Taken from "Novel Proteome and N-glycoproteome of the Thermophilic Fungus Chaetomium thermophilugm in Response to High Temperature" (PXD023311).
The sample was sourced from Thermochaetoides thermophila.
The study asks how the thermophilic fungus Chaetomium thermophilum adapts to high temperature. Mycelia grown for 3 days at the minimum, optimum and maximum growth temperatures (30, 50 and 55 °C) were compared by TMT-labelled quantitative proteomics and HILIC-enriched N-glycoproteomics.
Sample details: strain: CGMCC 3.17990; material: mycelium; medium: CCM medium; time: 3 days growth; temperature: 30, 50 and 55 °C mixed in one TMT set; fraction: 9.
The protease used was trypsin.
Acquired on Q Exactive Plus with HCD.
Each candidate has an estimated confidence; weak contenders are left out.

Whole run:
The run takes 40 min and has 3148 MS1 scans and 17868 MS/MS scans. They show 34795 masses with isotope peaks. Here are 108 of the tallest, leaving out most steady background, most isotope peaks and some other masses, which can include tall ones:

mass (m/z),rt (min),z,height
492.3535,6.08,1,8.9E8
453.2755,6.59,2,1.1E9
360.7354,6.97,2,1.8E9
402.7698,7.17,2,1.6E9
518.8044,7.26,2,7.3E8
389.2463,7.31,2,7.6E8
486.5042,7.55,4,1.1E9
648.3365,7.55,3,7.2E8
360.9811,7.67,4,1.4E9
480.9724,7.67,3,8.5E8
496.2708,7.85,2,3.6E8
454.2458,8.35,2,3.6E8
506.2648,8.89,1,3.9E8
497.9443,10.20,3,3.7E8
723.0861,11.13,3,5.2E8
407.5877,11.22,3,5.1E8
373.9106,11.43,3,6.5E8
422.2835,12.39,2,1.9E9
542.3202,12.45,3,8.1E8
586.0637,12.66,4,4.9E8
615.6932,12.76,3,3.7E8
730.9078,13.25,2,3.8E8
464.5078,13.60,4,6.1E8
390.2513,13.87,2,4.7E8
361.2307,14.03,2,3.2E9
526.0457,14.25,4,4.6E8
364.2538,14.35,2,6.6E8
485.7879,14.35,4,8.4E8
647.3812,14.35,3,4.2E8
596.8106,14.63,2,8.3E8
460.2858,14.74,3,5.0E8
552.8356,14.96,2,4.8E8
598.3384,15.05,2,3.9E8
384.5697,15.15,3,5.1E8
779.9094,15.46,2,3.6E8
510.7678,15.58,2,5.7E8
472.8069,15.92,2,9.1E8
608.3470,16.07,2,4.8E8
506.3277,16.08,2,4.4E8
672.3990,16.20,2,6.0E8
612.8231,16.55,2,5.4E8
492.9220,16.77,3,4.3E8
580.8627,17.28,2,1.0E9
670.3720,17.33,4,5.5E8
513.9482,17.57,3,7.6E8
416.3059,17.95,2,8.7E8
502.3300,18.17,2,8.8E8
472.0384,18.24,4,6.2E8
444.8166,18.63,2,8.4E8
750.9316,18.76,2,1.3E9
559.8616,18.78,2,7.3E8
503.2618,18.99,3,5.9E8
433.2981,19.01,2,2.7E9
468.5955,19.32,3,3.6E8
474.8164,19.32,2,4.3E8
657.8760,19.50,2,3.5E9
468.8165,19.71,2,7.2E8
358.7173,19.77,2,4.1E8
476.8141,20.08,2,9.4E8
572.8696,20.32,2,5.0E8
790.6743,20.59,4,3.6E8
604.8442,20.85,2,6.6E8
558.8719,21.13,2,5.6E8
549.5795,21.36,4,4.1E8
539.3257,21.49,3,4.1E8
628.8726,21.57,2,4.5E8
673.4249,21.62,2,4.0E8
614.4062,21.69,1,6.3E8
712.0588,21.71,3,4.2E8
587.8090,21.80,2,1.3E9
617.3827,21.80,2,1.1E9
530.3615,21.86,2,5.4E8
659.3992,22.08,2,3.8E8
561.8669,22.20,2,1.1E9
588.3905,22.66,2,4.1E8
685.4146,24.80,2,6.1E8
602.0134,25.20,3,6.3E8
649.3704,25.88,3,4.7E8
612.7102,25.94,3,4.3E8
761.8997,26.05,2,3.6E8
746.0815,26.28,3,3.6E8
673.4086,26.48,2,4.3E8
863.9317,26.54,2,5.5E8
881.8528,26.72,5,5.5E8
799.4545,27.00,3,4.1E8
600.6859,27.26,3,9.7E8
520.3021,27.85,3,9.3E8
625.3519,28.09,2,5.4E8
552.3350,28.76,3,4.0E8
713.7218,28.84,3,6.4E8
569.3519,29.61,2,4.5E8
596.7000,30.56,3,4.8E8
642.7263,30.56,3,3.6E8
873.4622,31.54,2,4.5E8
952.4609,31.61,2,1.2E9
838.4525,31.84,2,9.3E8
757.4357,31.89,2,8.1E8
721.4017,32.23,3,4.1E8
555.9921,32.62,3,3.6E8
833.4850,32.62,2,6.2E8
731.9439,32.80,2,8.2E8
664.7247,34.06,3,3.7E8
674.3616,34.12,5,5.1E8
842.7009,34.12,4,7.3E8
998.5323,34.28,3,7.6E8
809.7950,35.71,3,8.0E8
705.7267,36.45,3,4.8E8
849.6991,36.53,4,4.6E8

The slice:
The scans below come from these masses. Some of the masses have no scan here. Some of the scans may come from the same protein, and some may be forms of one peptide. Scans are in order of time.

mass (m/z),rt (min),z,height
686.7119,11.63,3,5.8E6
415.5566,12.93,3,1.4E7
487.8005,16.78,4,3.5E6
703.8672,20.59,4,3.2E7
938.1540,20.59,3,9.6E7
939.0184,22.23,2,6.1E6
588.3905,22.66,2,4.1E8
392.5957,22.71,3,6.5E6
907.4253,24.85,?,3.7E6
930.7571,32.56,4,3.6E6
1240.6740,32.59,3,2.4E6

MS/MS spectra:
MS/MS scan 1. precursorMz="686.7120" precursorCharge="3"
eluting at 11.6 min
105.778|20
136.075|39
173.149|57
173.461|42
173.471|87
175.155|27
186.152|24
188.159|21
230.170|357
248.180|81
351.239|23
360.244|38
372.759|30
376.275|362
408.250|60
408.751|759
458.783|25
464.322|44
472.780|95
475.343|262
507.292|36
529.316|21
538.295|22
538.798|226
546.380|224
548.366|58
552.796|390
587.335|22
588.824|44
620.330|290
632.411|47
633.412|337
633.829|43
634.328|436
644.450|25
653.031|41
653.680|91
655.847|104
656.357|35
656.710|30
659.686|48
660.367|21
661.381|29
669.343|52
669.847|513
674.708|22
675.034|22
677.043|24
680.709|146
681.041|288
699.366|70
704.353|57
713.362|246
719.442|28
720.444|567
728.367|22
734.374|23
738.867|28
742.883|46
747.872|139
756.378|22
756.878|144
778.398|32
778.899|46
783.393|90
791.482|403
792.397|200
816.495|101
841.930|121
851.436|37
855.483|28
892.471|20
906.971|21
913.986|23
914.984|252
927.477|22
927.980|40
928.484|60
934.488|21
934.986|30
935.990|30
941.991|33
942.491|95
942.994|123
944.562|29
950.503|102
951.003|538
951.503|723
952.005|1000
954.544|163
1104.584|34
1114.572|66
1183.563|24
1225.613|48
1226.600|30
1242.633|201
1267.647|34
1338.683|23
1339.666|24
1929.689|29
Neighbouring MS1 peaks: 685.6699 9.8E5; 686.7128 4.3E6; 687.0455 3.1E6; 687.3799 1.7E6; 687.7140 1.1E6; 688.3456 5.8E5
Matched peaks: 376.275 (y1 +K(tmt)) | 475.343 (y2 +V) | 546.380 (y3 +A) | 633.412 (y4 +S) | 720.444 (y5 +S) | 791.482 (y6 +A) | 954.544 (y7 +Y) | 1114.572 (y8 +C(cam)) | 1242.633 (y9 +Q) | 644.450 (b2 +(tmt)-K(tmt)G) | 816.495 (b3 +D(cam)) | 408.751 (b3²⁺) | 944.562 (b4 +Q) | 472.780 (b4²⁺) | 1104.584 (b5 +C(cam)) | 552.796 (b5²⁺) | 1267.647 (b6 +Y) | 634.328 (b6²⁺) | 1338.683 (b7 +A) | 669.847 (b7²⁺) | 713.362 (b8²⁺ +S) | 756.878 (b9²⁺ +S) | 792.397 (b10²⁺ +A) | 841.930 (b11²⁺ +V) | 1225.613 (y9-NH3) | 704.353 (b8-H2O²⁺) | 747.872 (b9-H2O²⁺) | 783.393 (b10-H2O²⁺) | 680.709 (p-H2O³⁺) | 681.041 (p-NH3³⁺) | 136.075 (imm(Y)) | 230.170 (intact tag)
Hits: {"(tmt)-K(tmt)GD(cam)QC(cam)YASSAVK(tmt)": 0.75}
Source protein: Plasma membrane ATPase (CTHT_0008510, G0S027, Chaetomium thermophilum), if the peptide is right

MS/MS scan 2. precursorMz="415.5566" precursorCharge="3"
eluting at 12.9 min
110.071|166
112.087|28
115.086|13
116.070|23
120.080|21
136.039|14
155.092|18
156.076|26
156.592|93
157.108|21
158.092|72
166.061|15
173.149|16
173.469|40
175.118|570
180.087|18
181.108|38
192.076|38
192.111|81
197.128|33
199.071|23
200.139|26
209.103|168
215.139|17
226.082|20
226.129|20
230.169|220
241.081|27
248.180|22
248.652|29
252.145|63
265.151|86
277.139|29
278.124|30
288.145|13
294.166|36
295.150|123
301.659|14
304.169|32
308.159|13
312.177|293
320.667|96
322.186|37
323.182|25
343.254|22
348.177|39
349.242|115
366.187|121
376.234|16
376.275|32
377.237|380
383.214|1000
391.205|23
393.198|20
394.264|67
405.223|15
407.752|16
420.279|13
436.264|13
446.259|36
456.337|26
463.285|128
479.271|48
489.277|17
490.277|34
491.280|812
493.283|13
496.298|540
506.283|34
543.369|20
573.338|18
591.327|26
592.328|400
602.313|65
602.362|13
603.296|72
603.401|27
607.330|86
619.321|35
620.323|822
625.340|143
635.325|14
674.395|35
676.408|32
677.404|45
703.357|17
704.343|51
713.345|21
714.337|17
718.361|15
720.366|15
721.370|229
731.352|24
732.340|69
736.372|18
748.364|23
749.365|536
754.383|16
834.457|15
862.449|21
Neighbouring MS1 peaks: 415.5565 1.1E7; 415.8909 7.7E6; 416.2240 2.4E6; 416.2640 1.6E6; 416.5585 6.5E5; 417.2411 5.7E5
Matched peaks: 175.118 (y1 +R) | 312.177 (y2 +H) | 156.592 (y2²⁺) | 383.214 (y3 +A) | 192.111 (y3²⁺) | 496.298 (y4 +I) | 248.652 (y4²⁺) | 625.340 (y5 +E) | 754.383 (y6 +E) | 377.237 (b1 +(tmt)-F) | 491.280 (b2 +N) | 620.323 (b3 +E) | 749.365 (b4 +E) | 862.449 (b5 +I) | 157.108 (y1-H2O) | 158.092 (y1-NH3) | 294.166 (y2-H2O) | 295.150 (y2-NH3) | 366.187 (y3-NH3) | 479.271 (y4-NH3) | 607.330 (y5-H2O) | 304.169 (y5-H2O²⁺) | 736.372 (y6-H2O) | 602.313 (b3-H2O) | 603.296 (b3-NH3) | 731.352 (b4-H2O) | 732.340 (b4-NH3) | 349.242 (a1) | 463.285 (a2) | 592.328 (a3) | 721.370 (a4) | 834.457 (a5) | 181.108 (AH-CO internal) | 209.103 (AH internal) | 322.186 (IAH internal) | 110.071 (imm(H)) | 112.087 (imm(R-NH3)) | 120.080 (imm(F)) | 230.169 (intact tag)
Hits: {"(tmt)-FNEEIAHR": 0.99}
Source protein: DNA replication licensing factor MCM5 (CTHT_0028550, G0S7R5, Chaetomium thermophilum)

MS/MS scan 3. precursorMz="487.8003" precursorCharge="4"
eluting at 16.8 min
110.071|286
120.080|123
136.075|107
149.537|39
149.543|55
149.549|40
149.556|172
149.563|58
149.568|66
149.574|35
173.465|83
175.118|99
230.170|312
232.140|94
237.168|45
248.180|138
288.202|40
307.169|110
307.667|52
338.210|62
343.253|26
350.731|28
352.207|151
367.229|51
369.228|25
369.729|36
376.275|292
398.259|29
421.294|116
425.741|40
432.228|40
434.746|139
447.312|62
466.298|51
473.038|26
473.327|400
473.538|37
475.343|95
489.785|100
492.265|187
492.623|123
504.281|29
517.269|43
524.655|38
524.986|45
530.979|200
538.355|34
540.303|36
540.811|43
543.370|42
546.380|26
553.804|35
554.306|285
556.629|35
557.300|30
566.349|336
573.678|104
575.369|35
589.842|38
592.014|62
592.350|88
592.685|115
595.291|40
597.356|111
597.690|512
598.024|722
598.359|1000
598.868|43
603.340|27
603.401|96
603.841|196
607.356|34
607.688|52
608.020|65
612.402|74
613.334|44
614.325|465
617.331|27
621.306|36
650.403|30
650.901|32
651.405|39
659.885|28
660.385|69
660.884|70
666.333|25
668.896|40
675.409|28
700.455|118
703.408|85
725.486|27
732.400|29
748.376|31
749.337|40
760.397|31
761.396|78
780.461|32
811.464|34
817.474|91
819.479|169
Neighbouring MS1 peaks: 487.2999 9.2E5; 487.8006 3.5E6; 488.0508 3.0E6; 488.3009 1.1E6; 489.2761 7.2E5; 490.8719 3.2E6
Matched peaks: 376.275 (y1 +K(tmt)) | 473.327 (y2 +P) | 237.168 (y2²⁺) | 421.294 (y5²⁺ +VIR) | 524.655 (y9³⁺) | 492.265 (b2 +(tmt)-FD) | 621.306 (b3 +E) | 489.785 (b4²⁺ +K(tmt)) | 554.306 (b5²⁺ +E) | 603.841 (b6²⁺ +V) | 660.385 (b7²⁺ +I) | 492.623 (b8³⁺ +R) | 612.402 (y3-NH3) | 725.486 (y4-NH3) | 120.080 (imm(F)) | 230.170 (intact tag) | 524.986 (y9³⁺ isotope) | 660.884 (b7²⁺ isotope)
Hits: {"(tmt)-FDEK(tmt)EVIRPK(tmt)": 0.99}
Source protein: Plasma membrane ATPase (CTHT_0008510, G0S027, Chaetomium thermophilum)
Probable co-eluting peptide: (tmt)-HVM(ox)FPGAVK(tmt) (3+, m/z 487.29): 466.298 (b2) | 475.343 (y2) | 546.380 (y3) | 603.401 (y4) | 613.334 (b3) | 700.455 (y5) | 760.397 (b4)

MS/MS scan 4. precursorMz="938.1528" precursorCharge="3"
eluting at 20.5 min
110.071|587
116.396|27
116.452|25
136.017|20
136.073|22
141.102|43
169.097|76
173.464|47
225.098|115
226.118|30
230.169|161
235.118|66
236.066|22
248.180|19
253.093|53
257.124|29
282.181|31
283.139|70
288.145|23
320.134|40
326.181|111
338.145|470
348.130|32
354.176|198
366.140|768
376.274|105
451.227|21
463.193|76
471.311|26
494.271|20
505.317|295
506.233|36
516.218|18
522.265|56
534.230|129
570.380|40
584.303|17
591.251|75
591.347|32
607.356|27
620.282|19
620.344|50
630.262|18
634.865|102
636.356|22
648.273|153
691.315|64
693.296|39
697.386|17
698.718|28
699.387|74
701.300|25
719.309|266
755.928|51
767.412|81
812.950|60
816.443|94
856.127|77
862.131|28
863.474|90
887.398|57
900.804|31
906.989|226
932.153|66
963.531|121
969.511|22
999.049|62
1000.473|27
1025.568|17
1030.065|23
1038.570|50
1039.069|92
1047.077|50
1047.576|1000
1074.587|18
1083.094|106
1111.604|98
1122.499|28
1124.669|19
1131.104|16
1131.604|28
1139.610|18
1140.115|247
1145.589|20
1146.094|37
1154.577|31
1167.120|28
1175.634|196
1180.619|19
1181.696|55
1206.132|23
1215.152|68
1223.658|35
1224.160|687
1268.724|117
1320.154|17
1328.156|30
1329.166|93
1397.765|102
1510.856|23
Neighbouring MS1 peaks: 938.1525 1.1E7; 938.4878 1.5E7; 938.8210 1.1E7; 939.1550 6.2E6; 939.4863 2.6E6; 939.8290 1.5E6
Matched peaks: 376.274 (y1 +K(tmt)) | 505.317 (y2 +E) | 620.344 (y3 +D) | 767.412 (y4 +F) | 1124.669 (y5 +K(tmt)) | 1181.696 (y6 +G) | 591.347 (y6²⁺) | 1268.724 (y7 +S) | 634.865 (y7²⁺) | 1397.765 (y8 +E) | 699.387 (y8²⁺) | 1510.856 (y9 +I) | 755.928 (y9²⁺) | 812.950 (y10²⁺ +N) | 863.474 (y11²⁺ +T) | 906.989 (y12²⁺ +S) | 963.531 (y13²⁺ +L) | 999.049 (y14²⁺ +A) | 1047.576 (y15²⁺ +P) | 1083.094 (y16²⁺ +A) | 1111.604 (y17²⁺ +G) | 1140.115 (y18²⁺ +G) | 1175.634 (y19²⁺ +A) | 1224.160 (y20²⁺ +P) | 816.443 (y20³⁺) | 862.131 (y21³⁺ +H) | 366.140 (b3 +(ac)-ADH) | 463.193 (b4 +P) | 534.230 (b5 +A) | 591.251 (b6 +G) | 648.273 (b7 +G) | 719.309 (b8 +A) | 887.398 (b10 +PA) | 1000.473 (b11 +L) | 1154.577 (b21²⁺) | 1038.570 (y15-H2O²⁺) | 1039.069 (y15-NH3²⁺) | 1074.587 (y16-NH3²⁺) | 1131.104 (y18-H2O²⁺) | 1131.604 (y18-NH3²⁺) | 1167.120 (y19-NH3²⁺) | 1215.152 (y20-H2O²⁺) | 348.130 (b3-H2O) | 516.218 (b5-H2O) | 630.262 (b7-H2O) | 701.300 (b8-H2O) | 338.145 (a3) | 506.233 (a5) | 620.282 (a7) | 691.315 (a8) | 932.153 (p-H2O³⁺) | 141.102 (PA-CO internal) | 169.097 (PA internal) | 225.098 (DH-CO internal) | 226.118 (PAG internal) | 235.118 (HP internal) | 253.093 (DH internal) | 257.124 (AGGA internal) | 282.181 (PAL internal) | 283.139 (PAGG internal) | 354.176 (PAGGA internal) | 451.227 (PAGGAP internal) | 584.303 (PALSTN internal) | 110.071 (imm(H)) | 230.169 (intact tag)
Hits: {"(ac)-ADHPAGGAPALSTNIESGK(tmt)FDEK(tmt)": 0.99}
Source protein: Plasma membrane ATPase (CTHT_0008510, G0S027, Chaetomium thermophilum)

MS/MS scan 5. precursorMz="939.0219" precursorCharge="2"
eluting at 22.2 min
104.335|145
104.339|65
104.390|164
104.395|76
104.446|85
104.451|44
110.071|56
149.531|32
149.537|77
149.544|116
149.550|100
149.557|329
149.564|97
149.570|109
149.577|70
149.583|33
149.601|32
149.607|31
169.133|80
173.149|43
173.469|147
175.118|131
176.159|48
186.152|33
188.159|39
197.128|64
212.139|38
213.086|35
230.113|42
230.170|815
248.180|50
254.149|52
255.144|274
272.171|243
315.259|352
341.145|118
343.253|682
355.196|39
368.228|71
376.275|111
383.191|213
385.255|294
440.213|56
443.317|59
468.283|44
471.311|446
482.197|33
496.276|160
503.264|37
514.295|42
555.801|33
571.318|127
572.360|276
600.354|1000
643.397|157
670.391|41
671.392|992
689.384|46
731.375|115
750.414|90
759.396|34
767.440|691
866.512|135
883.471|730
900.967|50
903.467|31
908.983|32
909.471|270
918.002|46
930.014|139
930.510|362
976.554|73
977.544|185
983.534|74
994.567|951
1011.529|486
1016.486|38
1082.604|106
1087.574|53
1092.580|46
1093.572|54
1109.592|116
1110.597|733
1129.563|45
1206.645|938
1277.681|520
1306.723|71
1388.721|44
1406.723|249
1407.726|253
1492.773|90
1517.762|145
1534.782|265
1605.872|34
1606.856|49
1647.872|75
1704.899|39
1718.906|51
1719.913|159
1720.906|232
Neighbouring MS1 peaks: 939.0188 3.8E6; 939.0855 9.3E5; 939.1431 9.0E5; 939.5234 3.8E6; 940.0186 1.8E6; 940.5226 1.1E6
Matched peaks: 175.118 (y1 +R) | 272.171 (y2 +P) | 385.255 (y3 +L) | 514.295 (y4 +E) | 571.318 (y5 +G) | 670.391 (y6 +V) | 767.440 (y7 +P) | 866.512 (y8 +V) | 994.567 (y9 +Q) | 1109.592 (y10 +D) | 1206.645 (y11 +P) | 1277.681 (y12 +A) | 1406.723 (y13 +E) | 1534.782 (y14 +Q) | 343.253 (b1 +(tmt)-L) | 471.311 (b2 +Q) | 600.354 (b3 +E) | 671.392 (b4 +A) | 883.471 (b6 +PD) | 1011.529 (b7 +Q) | 1110.597 (b8 +V) | 1306.723 (b10 +PV) | 1492.773 (b12 +GE) | 1605.872 (b13 +L) | 255.144 (y2-NH3) | 368.228 (y3-NH3) | 750.414 (y7-NH3) | 976.554 (y9-H2O) | 977.544 (y9-NH3) | 1388.721 (y13-H2O) | 1517.762 (y14-NH3) | 1092.580 (b8-H2O) | 1093.572 (b8-NH3) | 315.259 (a1) | 443.317 (a2) | 572.360 (a3) | 643.397 (a4) | 983.534 (a7) | 1082.604 (a8) | 930.014 (p-H2O²⁺) | 930.510 (p-NH3²⁺) | 169.133 (VP-CO internal) | 197.128 (VP internal) | 213.086 (PD internal) | 254.149 (PVG internal) | 341.145 (PDQ internal) | 383.191 (PVGE internal) | 440.213 (PDQV internal) | 496.276 (PVGEL internal) | 230.170 (intact tag) | 1407.726 (y13 isotope)
Hits: {"(tmt)-LQEAPDQVPVGELPR": 0.99}
Source protein: DNA replication licensing factor MCM5 (CTHT_0028550, G0S7R5, Chaetomium thermophilum)

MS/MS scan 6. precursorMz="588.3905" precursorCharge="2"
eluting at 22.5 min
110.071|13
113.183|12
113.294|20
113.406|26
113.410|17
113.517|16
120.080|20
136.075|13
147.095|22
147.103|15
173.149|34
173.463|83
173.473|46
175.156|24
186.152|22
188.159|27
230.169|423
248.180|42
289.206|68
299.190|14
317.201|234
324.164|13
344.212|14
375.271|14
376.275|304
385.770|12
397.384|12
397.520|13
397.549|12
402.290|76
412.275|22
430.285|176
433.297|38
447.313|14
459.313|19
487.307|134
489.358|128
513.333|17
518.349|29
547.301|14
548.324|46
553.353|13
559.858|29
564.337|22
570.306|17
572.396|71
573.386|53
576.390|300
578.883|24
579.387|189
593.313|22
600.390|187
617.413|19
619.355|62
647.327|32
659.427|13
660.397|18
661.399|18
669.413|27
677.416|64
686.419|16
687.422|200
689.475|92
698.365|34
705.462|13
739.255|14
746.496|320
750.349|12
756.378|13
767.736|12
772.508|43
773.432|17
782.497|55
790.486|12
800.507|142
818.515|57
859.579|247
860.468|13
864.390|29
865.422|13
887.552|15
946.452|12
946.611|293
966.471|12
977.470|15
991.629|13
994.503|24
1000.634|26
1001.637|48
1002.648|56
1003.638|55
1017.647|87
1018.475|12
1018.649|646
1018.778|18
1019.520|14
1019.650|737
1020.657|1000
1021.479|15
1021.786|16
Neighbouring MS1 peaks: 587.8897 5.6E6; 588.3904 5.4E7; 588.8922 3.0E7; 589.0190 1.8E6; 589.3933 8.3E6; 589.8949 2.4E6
Matched peaks: 376.275 (y1 +K(tmt)) | 489.358 (y2 +I) | 576.390 (y3 +S) | 689.475 (y4 +L) | 746.496 (y5 +G) | 859.579 (y6 +L) | 317.201 (b1 +(tmt)-S) | 430.285 (b2 +L) | 487.307 (b3 +G) | 600.390 (b4 +L) | 687.422 (b5 +S) | 800.507 (b6 +I) | 412.275 (b2-H2O) | 669.413 (b5-H2O) | 782.497 (b6-H2O) | 289.206 (a1) | 402.290 (a2) | 459.313 (a3) | 572.396 (a4) | 659.427 (a5) | 772.508 (a6) | 579.387 (p-H2O²⁺) | 230.169 (intact tag)
Hits: {"(tmt)-SLGLSIK(tmt)": 0.99}
Source protein: Plasma membrane ATPase (CTHT_0008510, G0S027, Chaetomium thermophilum)

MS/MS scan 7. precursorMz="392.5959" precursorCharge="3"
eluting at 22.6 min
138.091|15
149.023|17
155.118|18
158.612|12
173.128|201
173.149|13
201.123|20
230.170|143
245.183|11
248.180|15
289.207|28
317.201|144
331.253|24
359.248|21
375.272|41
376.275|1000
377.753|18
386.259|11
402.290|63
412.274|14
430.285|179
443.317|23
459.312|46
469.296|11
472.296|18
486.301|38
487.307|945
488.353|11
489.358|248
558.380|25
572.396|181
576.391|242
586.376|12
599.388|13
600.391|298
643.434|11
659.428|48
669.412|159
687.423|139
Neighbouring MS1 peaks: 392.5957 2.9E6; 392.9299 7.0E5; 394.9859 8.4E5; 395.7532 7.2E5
The same neutral mass as scan 6, at another charge and at about the same time. Shared peaks include scan 6's b1, b2, b3, b4, b5, y1, y2 and y3.
Matched peaks: 376.275 (y1 +K(tmt)) | 489.358 (y2 +I) | 245.183 (y2²⁺) | 576.391 (y3 +S) | 317.201 (b1 +(tmt)-S) | 430.285 (b2 +L) | 487.307 (b3 +G) | 600.391 (b4 +L) | 687.423 (b5 +S) | 359.248 (y1-NH3) | 558.380 (y3-H2O) | 412.274 (b2-H2O) | 469.296 (b3-H2O) | 669.412 (b5-H2O) | 289.207 (a1) | 402.290 (a2) | 459.312 (a3) | 572.396 (a4) | 659.428 (a5) | 173.128 (LS-CO internal) | 201.123 (LS internal) | 230.170 (intact tag)
Hits: {"(tmt)-SLGLSIK(tmt)": 0.99}
Source protein: Plasma membrane ATPase (CTHT_0008510, G0S027, Chaetomium thermophilum)

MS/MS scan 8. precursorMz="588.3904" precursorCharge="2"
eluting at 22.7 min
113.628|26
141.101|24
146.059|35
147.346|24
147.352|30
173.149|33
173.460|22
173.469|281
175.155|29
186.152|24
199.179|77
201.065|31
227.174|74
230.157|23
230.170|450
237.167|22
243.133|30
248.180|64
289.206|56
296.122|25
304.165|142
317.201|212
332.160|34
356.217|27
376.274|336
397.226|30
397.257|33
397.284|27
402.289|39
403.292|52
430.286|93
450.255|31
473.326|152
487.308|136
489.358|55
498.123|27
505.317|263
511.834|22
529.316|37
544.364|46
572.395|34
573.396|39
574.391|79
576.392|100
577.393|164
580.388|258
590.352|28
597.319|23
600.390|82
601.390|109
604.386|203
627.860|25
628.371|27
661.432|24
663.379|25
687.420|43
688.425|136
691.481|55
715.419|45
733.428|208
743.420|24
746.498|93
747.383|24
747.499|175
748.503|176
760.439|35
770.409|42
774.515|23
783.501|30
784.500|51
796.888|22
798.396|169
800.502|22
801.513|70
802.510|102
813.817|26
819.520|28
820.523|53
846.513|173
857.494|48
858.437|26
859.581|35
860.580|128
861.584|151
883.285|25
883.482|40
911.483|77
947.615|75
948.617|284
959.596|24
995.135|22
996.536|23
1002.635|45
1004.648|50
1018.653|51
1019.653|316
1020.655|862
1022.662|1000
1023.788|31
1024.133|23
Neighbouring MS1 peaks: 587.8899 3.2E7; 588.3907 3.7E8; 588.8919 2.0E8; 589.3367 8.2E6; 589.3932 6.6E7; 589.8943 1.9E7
The same precursor as scan 6 and at about the same time. Shared peaks include scan 6's b4, b5, b6, y1, y2, y3, y5 and y6.
Matched peaks: 376.274 (y1 +K(tmt)) | 489.358 (y2 +I) | 576.392 (y3 +S) | 746.498 (y5 +GL) | 859.581 (y6 +L) | 317.201 (b1 +(tmt)-S) | 430.286 (b2 +L) | 487.308 (b3 +G) | 600.390 (b4 +L) | 687.420 (b5 +S) | 800.502 (b6 +I) | 289.206 (a1) | 402.289 (a2) | 572.395 (a4) | 230.170 (intact tag)
Hits: {"(tmt)-SLGLSIK(tmt)": 0.90}
Source protein: Plasma membrane ATPase (CTHT_0008510, G0S027, Chaetomium thermophilum)

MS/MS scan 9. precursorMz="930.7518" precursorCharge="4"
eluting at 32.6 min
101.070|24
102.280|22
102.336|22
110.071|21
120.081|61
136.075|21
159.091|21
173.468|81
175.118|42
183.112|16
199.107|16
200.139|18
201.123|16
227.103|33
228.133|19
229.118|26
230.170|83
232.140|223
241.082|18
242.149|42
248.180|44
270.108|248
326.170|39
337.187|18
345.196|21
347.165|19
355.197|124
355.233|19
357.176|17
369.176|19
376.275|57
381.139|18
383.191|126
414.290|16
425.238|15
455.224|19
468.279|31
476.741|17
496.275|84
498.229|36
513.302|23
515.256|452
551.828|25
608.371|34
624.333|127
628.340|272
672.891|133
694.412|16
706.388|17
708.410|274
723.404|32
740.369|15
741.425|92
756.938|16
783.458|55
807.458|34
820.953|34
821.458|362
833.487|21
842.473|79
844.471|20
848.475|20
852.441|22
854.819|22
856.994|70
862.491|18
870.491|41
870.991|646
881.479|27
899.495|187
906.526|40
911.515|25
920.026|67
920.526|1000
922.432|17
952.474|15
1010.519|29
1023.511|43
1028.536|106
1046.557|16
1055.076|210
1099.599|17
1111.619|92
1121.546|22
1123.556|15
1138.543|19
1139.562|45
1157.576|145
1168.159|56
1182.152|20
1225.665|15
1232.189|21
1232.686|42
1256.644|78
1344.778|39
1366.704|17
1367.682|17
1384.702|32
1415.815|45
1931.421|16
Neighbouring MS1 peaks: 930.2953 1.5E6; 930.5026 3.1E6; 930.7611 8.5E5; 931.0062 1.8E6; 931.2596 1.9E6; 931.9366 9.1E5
Matched peaks: 175.118 (y1 +R) | 232.140 (y2 +G) | 347.165 (y3 +D) | 515.256 (y5 +PA) | 628.340 (y6 +I) | 741.425 (y7 +I) | 842.473 (y8 +T) | 899.495 (y9 +G) | 1028.536 (y10 +E) | 1157.576 (y11 +E) | 1256.644 (y12 +V) | 1384.702 (y13 +Q) | 345.196 (b1 +(tmt)-D) | 551.828 (b6²⁺) | 608.371 (b7²⁺ +I) | 1344.778 (b8 +E) | 672.891 (b8²⁺) | 1415.815 (b9 +A) | 708.410 (b9²⁺) | 756.938 (b10²⁺ +P) | 821.458 (b11²⁺ +E) | 870.991 (b12²⁺ +V) | 920.526 (b13²⁺ +V) | 1055.076 (b16²⁺ +PGD) | 1111.619 (b17²⁺ +I) | 1168.159 (b18²⁺ +L) | 1232.189 (b19²⁺ +Q) | 498.229 (y5-NH3) | 881.479 (y9-H2O) | 1010.519 (y10-H2O) | 1139.562 (y11-H2O) | 1366.704 (y13-H2O) | 1367.682 (y13-NH3) | 911.515 (b13-H2O²⁺) | 1046.557 (b16-NH3²⁺) | 199.107 (PE-CO internal) | 200.139 (QV-CO internal) | 201.123 (EV-CO internal) | 227.103 (PE internal) | 228.133 (QV internal) | 229.118 (EV internal) | 242.149 (LQ internal) | 270.108 (PGD internal) | 326.170 (PEV internal) | 355.233 (ILQ internal) | 357.176 (QVE internal) | 369.176 (VPGD internal) | 383.191 (PGDI internal) | 425.238 (PEVV internal) | 496.275 (PGDIL internal) | 624.333 (PGDILQ internal) | 101.070 (imm(Q)) | 230.170 (intact tag) | 1232.686 (b19²⁺ isotope)
Hits: {"(tmt)-DGTLK(tmt)EIEAPEVVPGDILQVEEGTIIPADGR at M+1": 0.85}
Source protein: Plasma membrane ATPase (CTHT_0008510, G0S027, Chaetomium thermophilum)

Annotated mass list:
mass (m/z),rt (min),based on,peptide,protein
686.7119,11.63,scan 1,(tmt)-K(tmt)GD(cam)QC(cam)YASSAVK(tmt) (uncertain),"Plasma membrane ATPase (G0S027), if the peptide is right"
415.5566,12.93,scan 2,(tmt)-FNEEIAHR,DNA replication licensing factor MCM5 (G0S7R5)
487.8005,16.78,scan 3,(tmt)-FDEK(tmt)EVIRPK(tmt),Plasma membrane ATPase (G0S027)
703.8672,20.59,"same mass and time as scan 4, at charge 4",(ac)-ADHPAGGAPALSTNIESGK(tmt)FDEK(tmt),Plasma membrane ATPase (G0S027)
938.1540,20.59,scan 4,(ac)-ADHPAGGAPALSTNIESGK(tmt)FDEK(tmt),Plasma membrane ATPase (G0S027)
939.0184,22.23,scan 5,(tmt)-LQEAPDQVPVGELPR,DNA replication licensing factor MCM5 (G0S7R5)
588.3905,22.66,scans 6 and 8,(tmt)-SLGLSIK(tmt),Plasma membrane ATPase (G0S027)
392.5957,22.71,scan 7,(tmt)-SLGLSIK(tmt),Plasma membrane ATPase (G0S027)
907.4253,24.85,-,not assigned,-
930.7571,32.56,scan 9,(tmt)-DGTLK(tmt)EIEAPEVVPGDILQVEEGTIIPADGR at M+1,Plasma membrane ATPase (G0S027)
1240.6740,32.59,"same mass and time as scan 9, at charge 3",(tmt)-DGTLK(tmt)EIEAPEVVPGDILQVEEGTIIPADGR at M+1,Plasma membrane ATPase (G0S027)

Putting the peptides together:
- Scans 2 and 5: 2 peptides of DNA replication licensing factor MCM5 (CTHT_0028550, G0S7R5, Chaetomium thermophilum). These scans cover residues 70-77 and 220-234 of its 702 residues.
- Scans 3, 4, 6, 7, 8 and 9: 4 peptides of Plasma membrane ATPase (CTHT_0008510, G0S027, Chaetomium thermophilum). These scans cover residues 2-30, 182-212 and 546-552 of its 917 residues. Scan 1 may belong here too.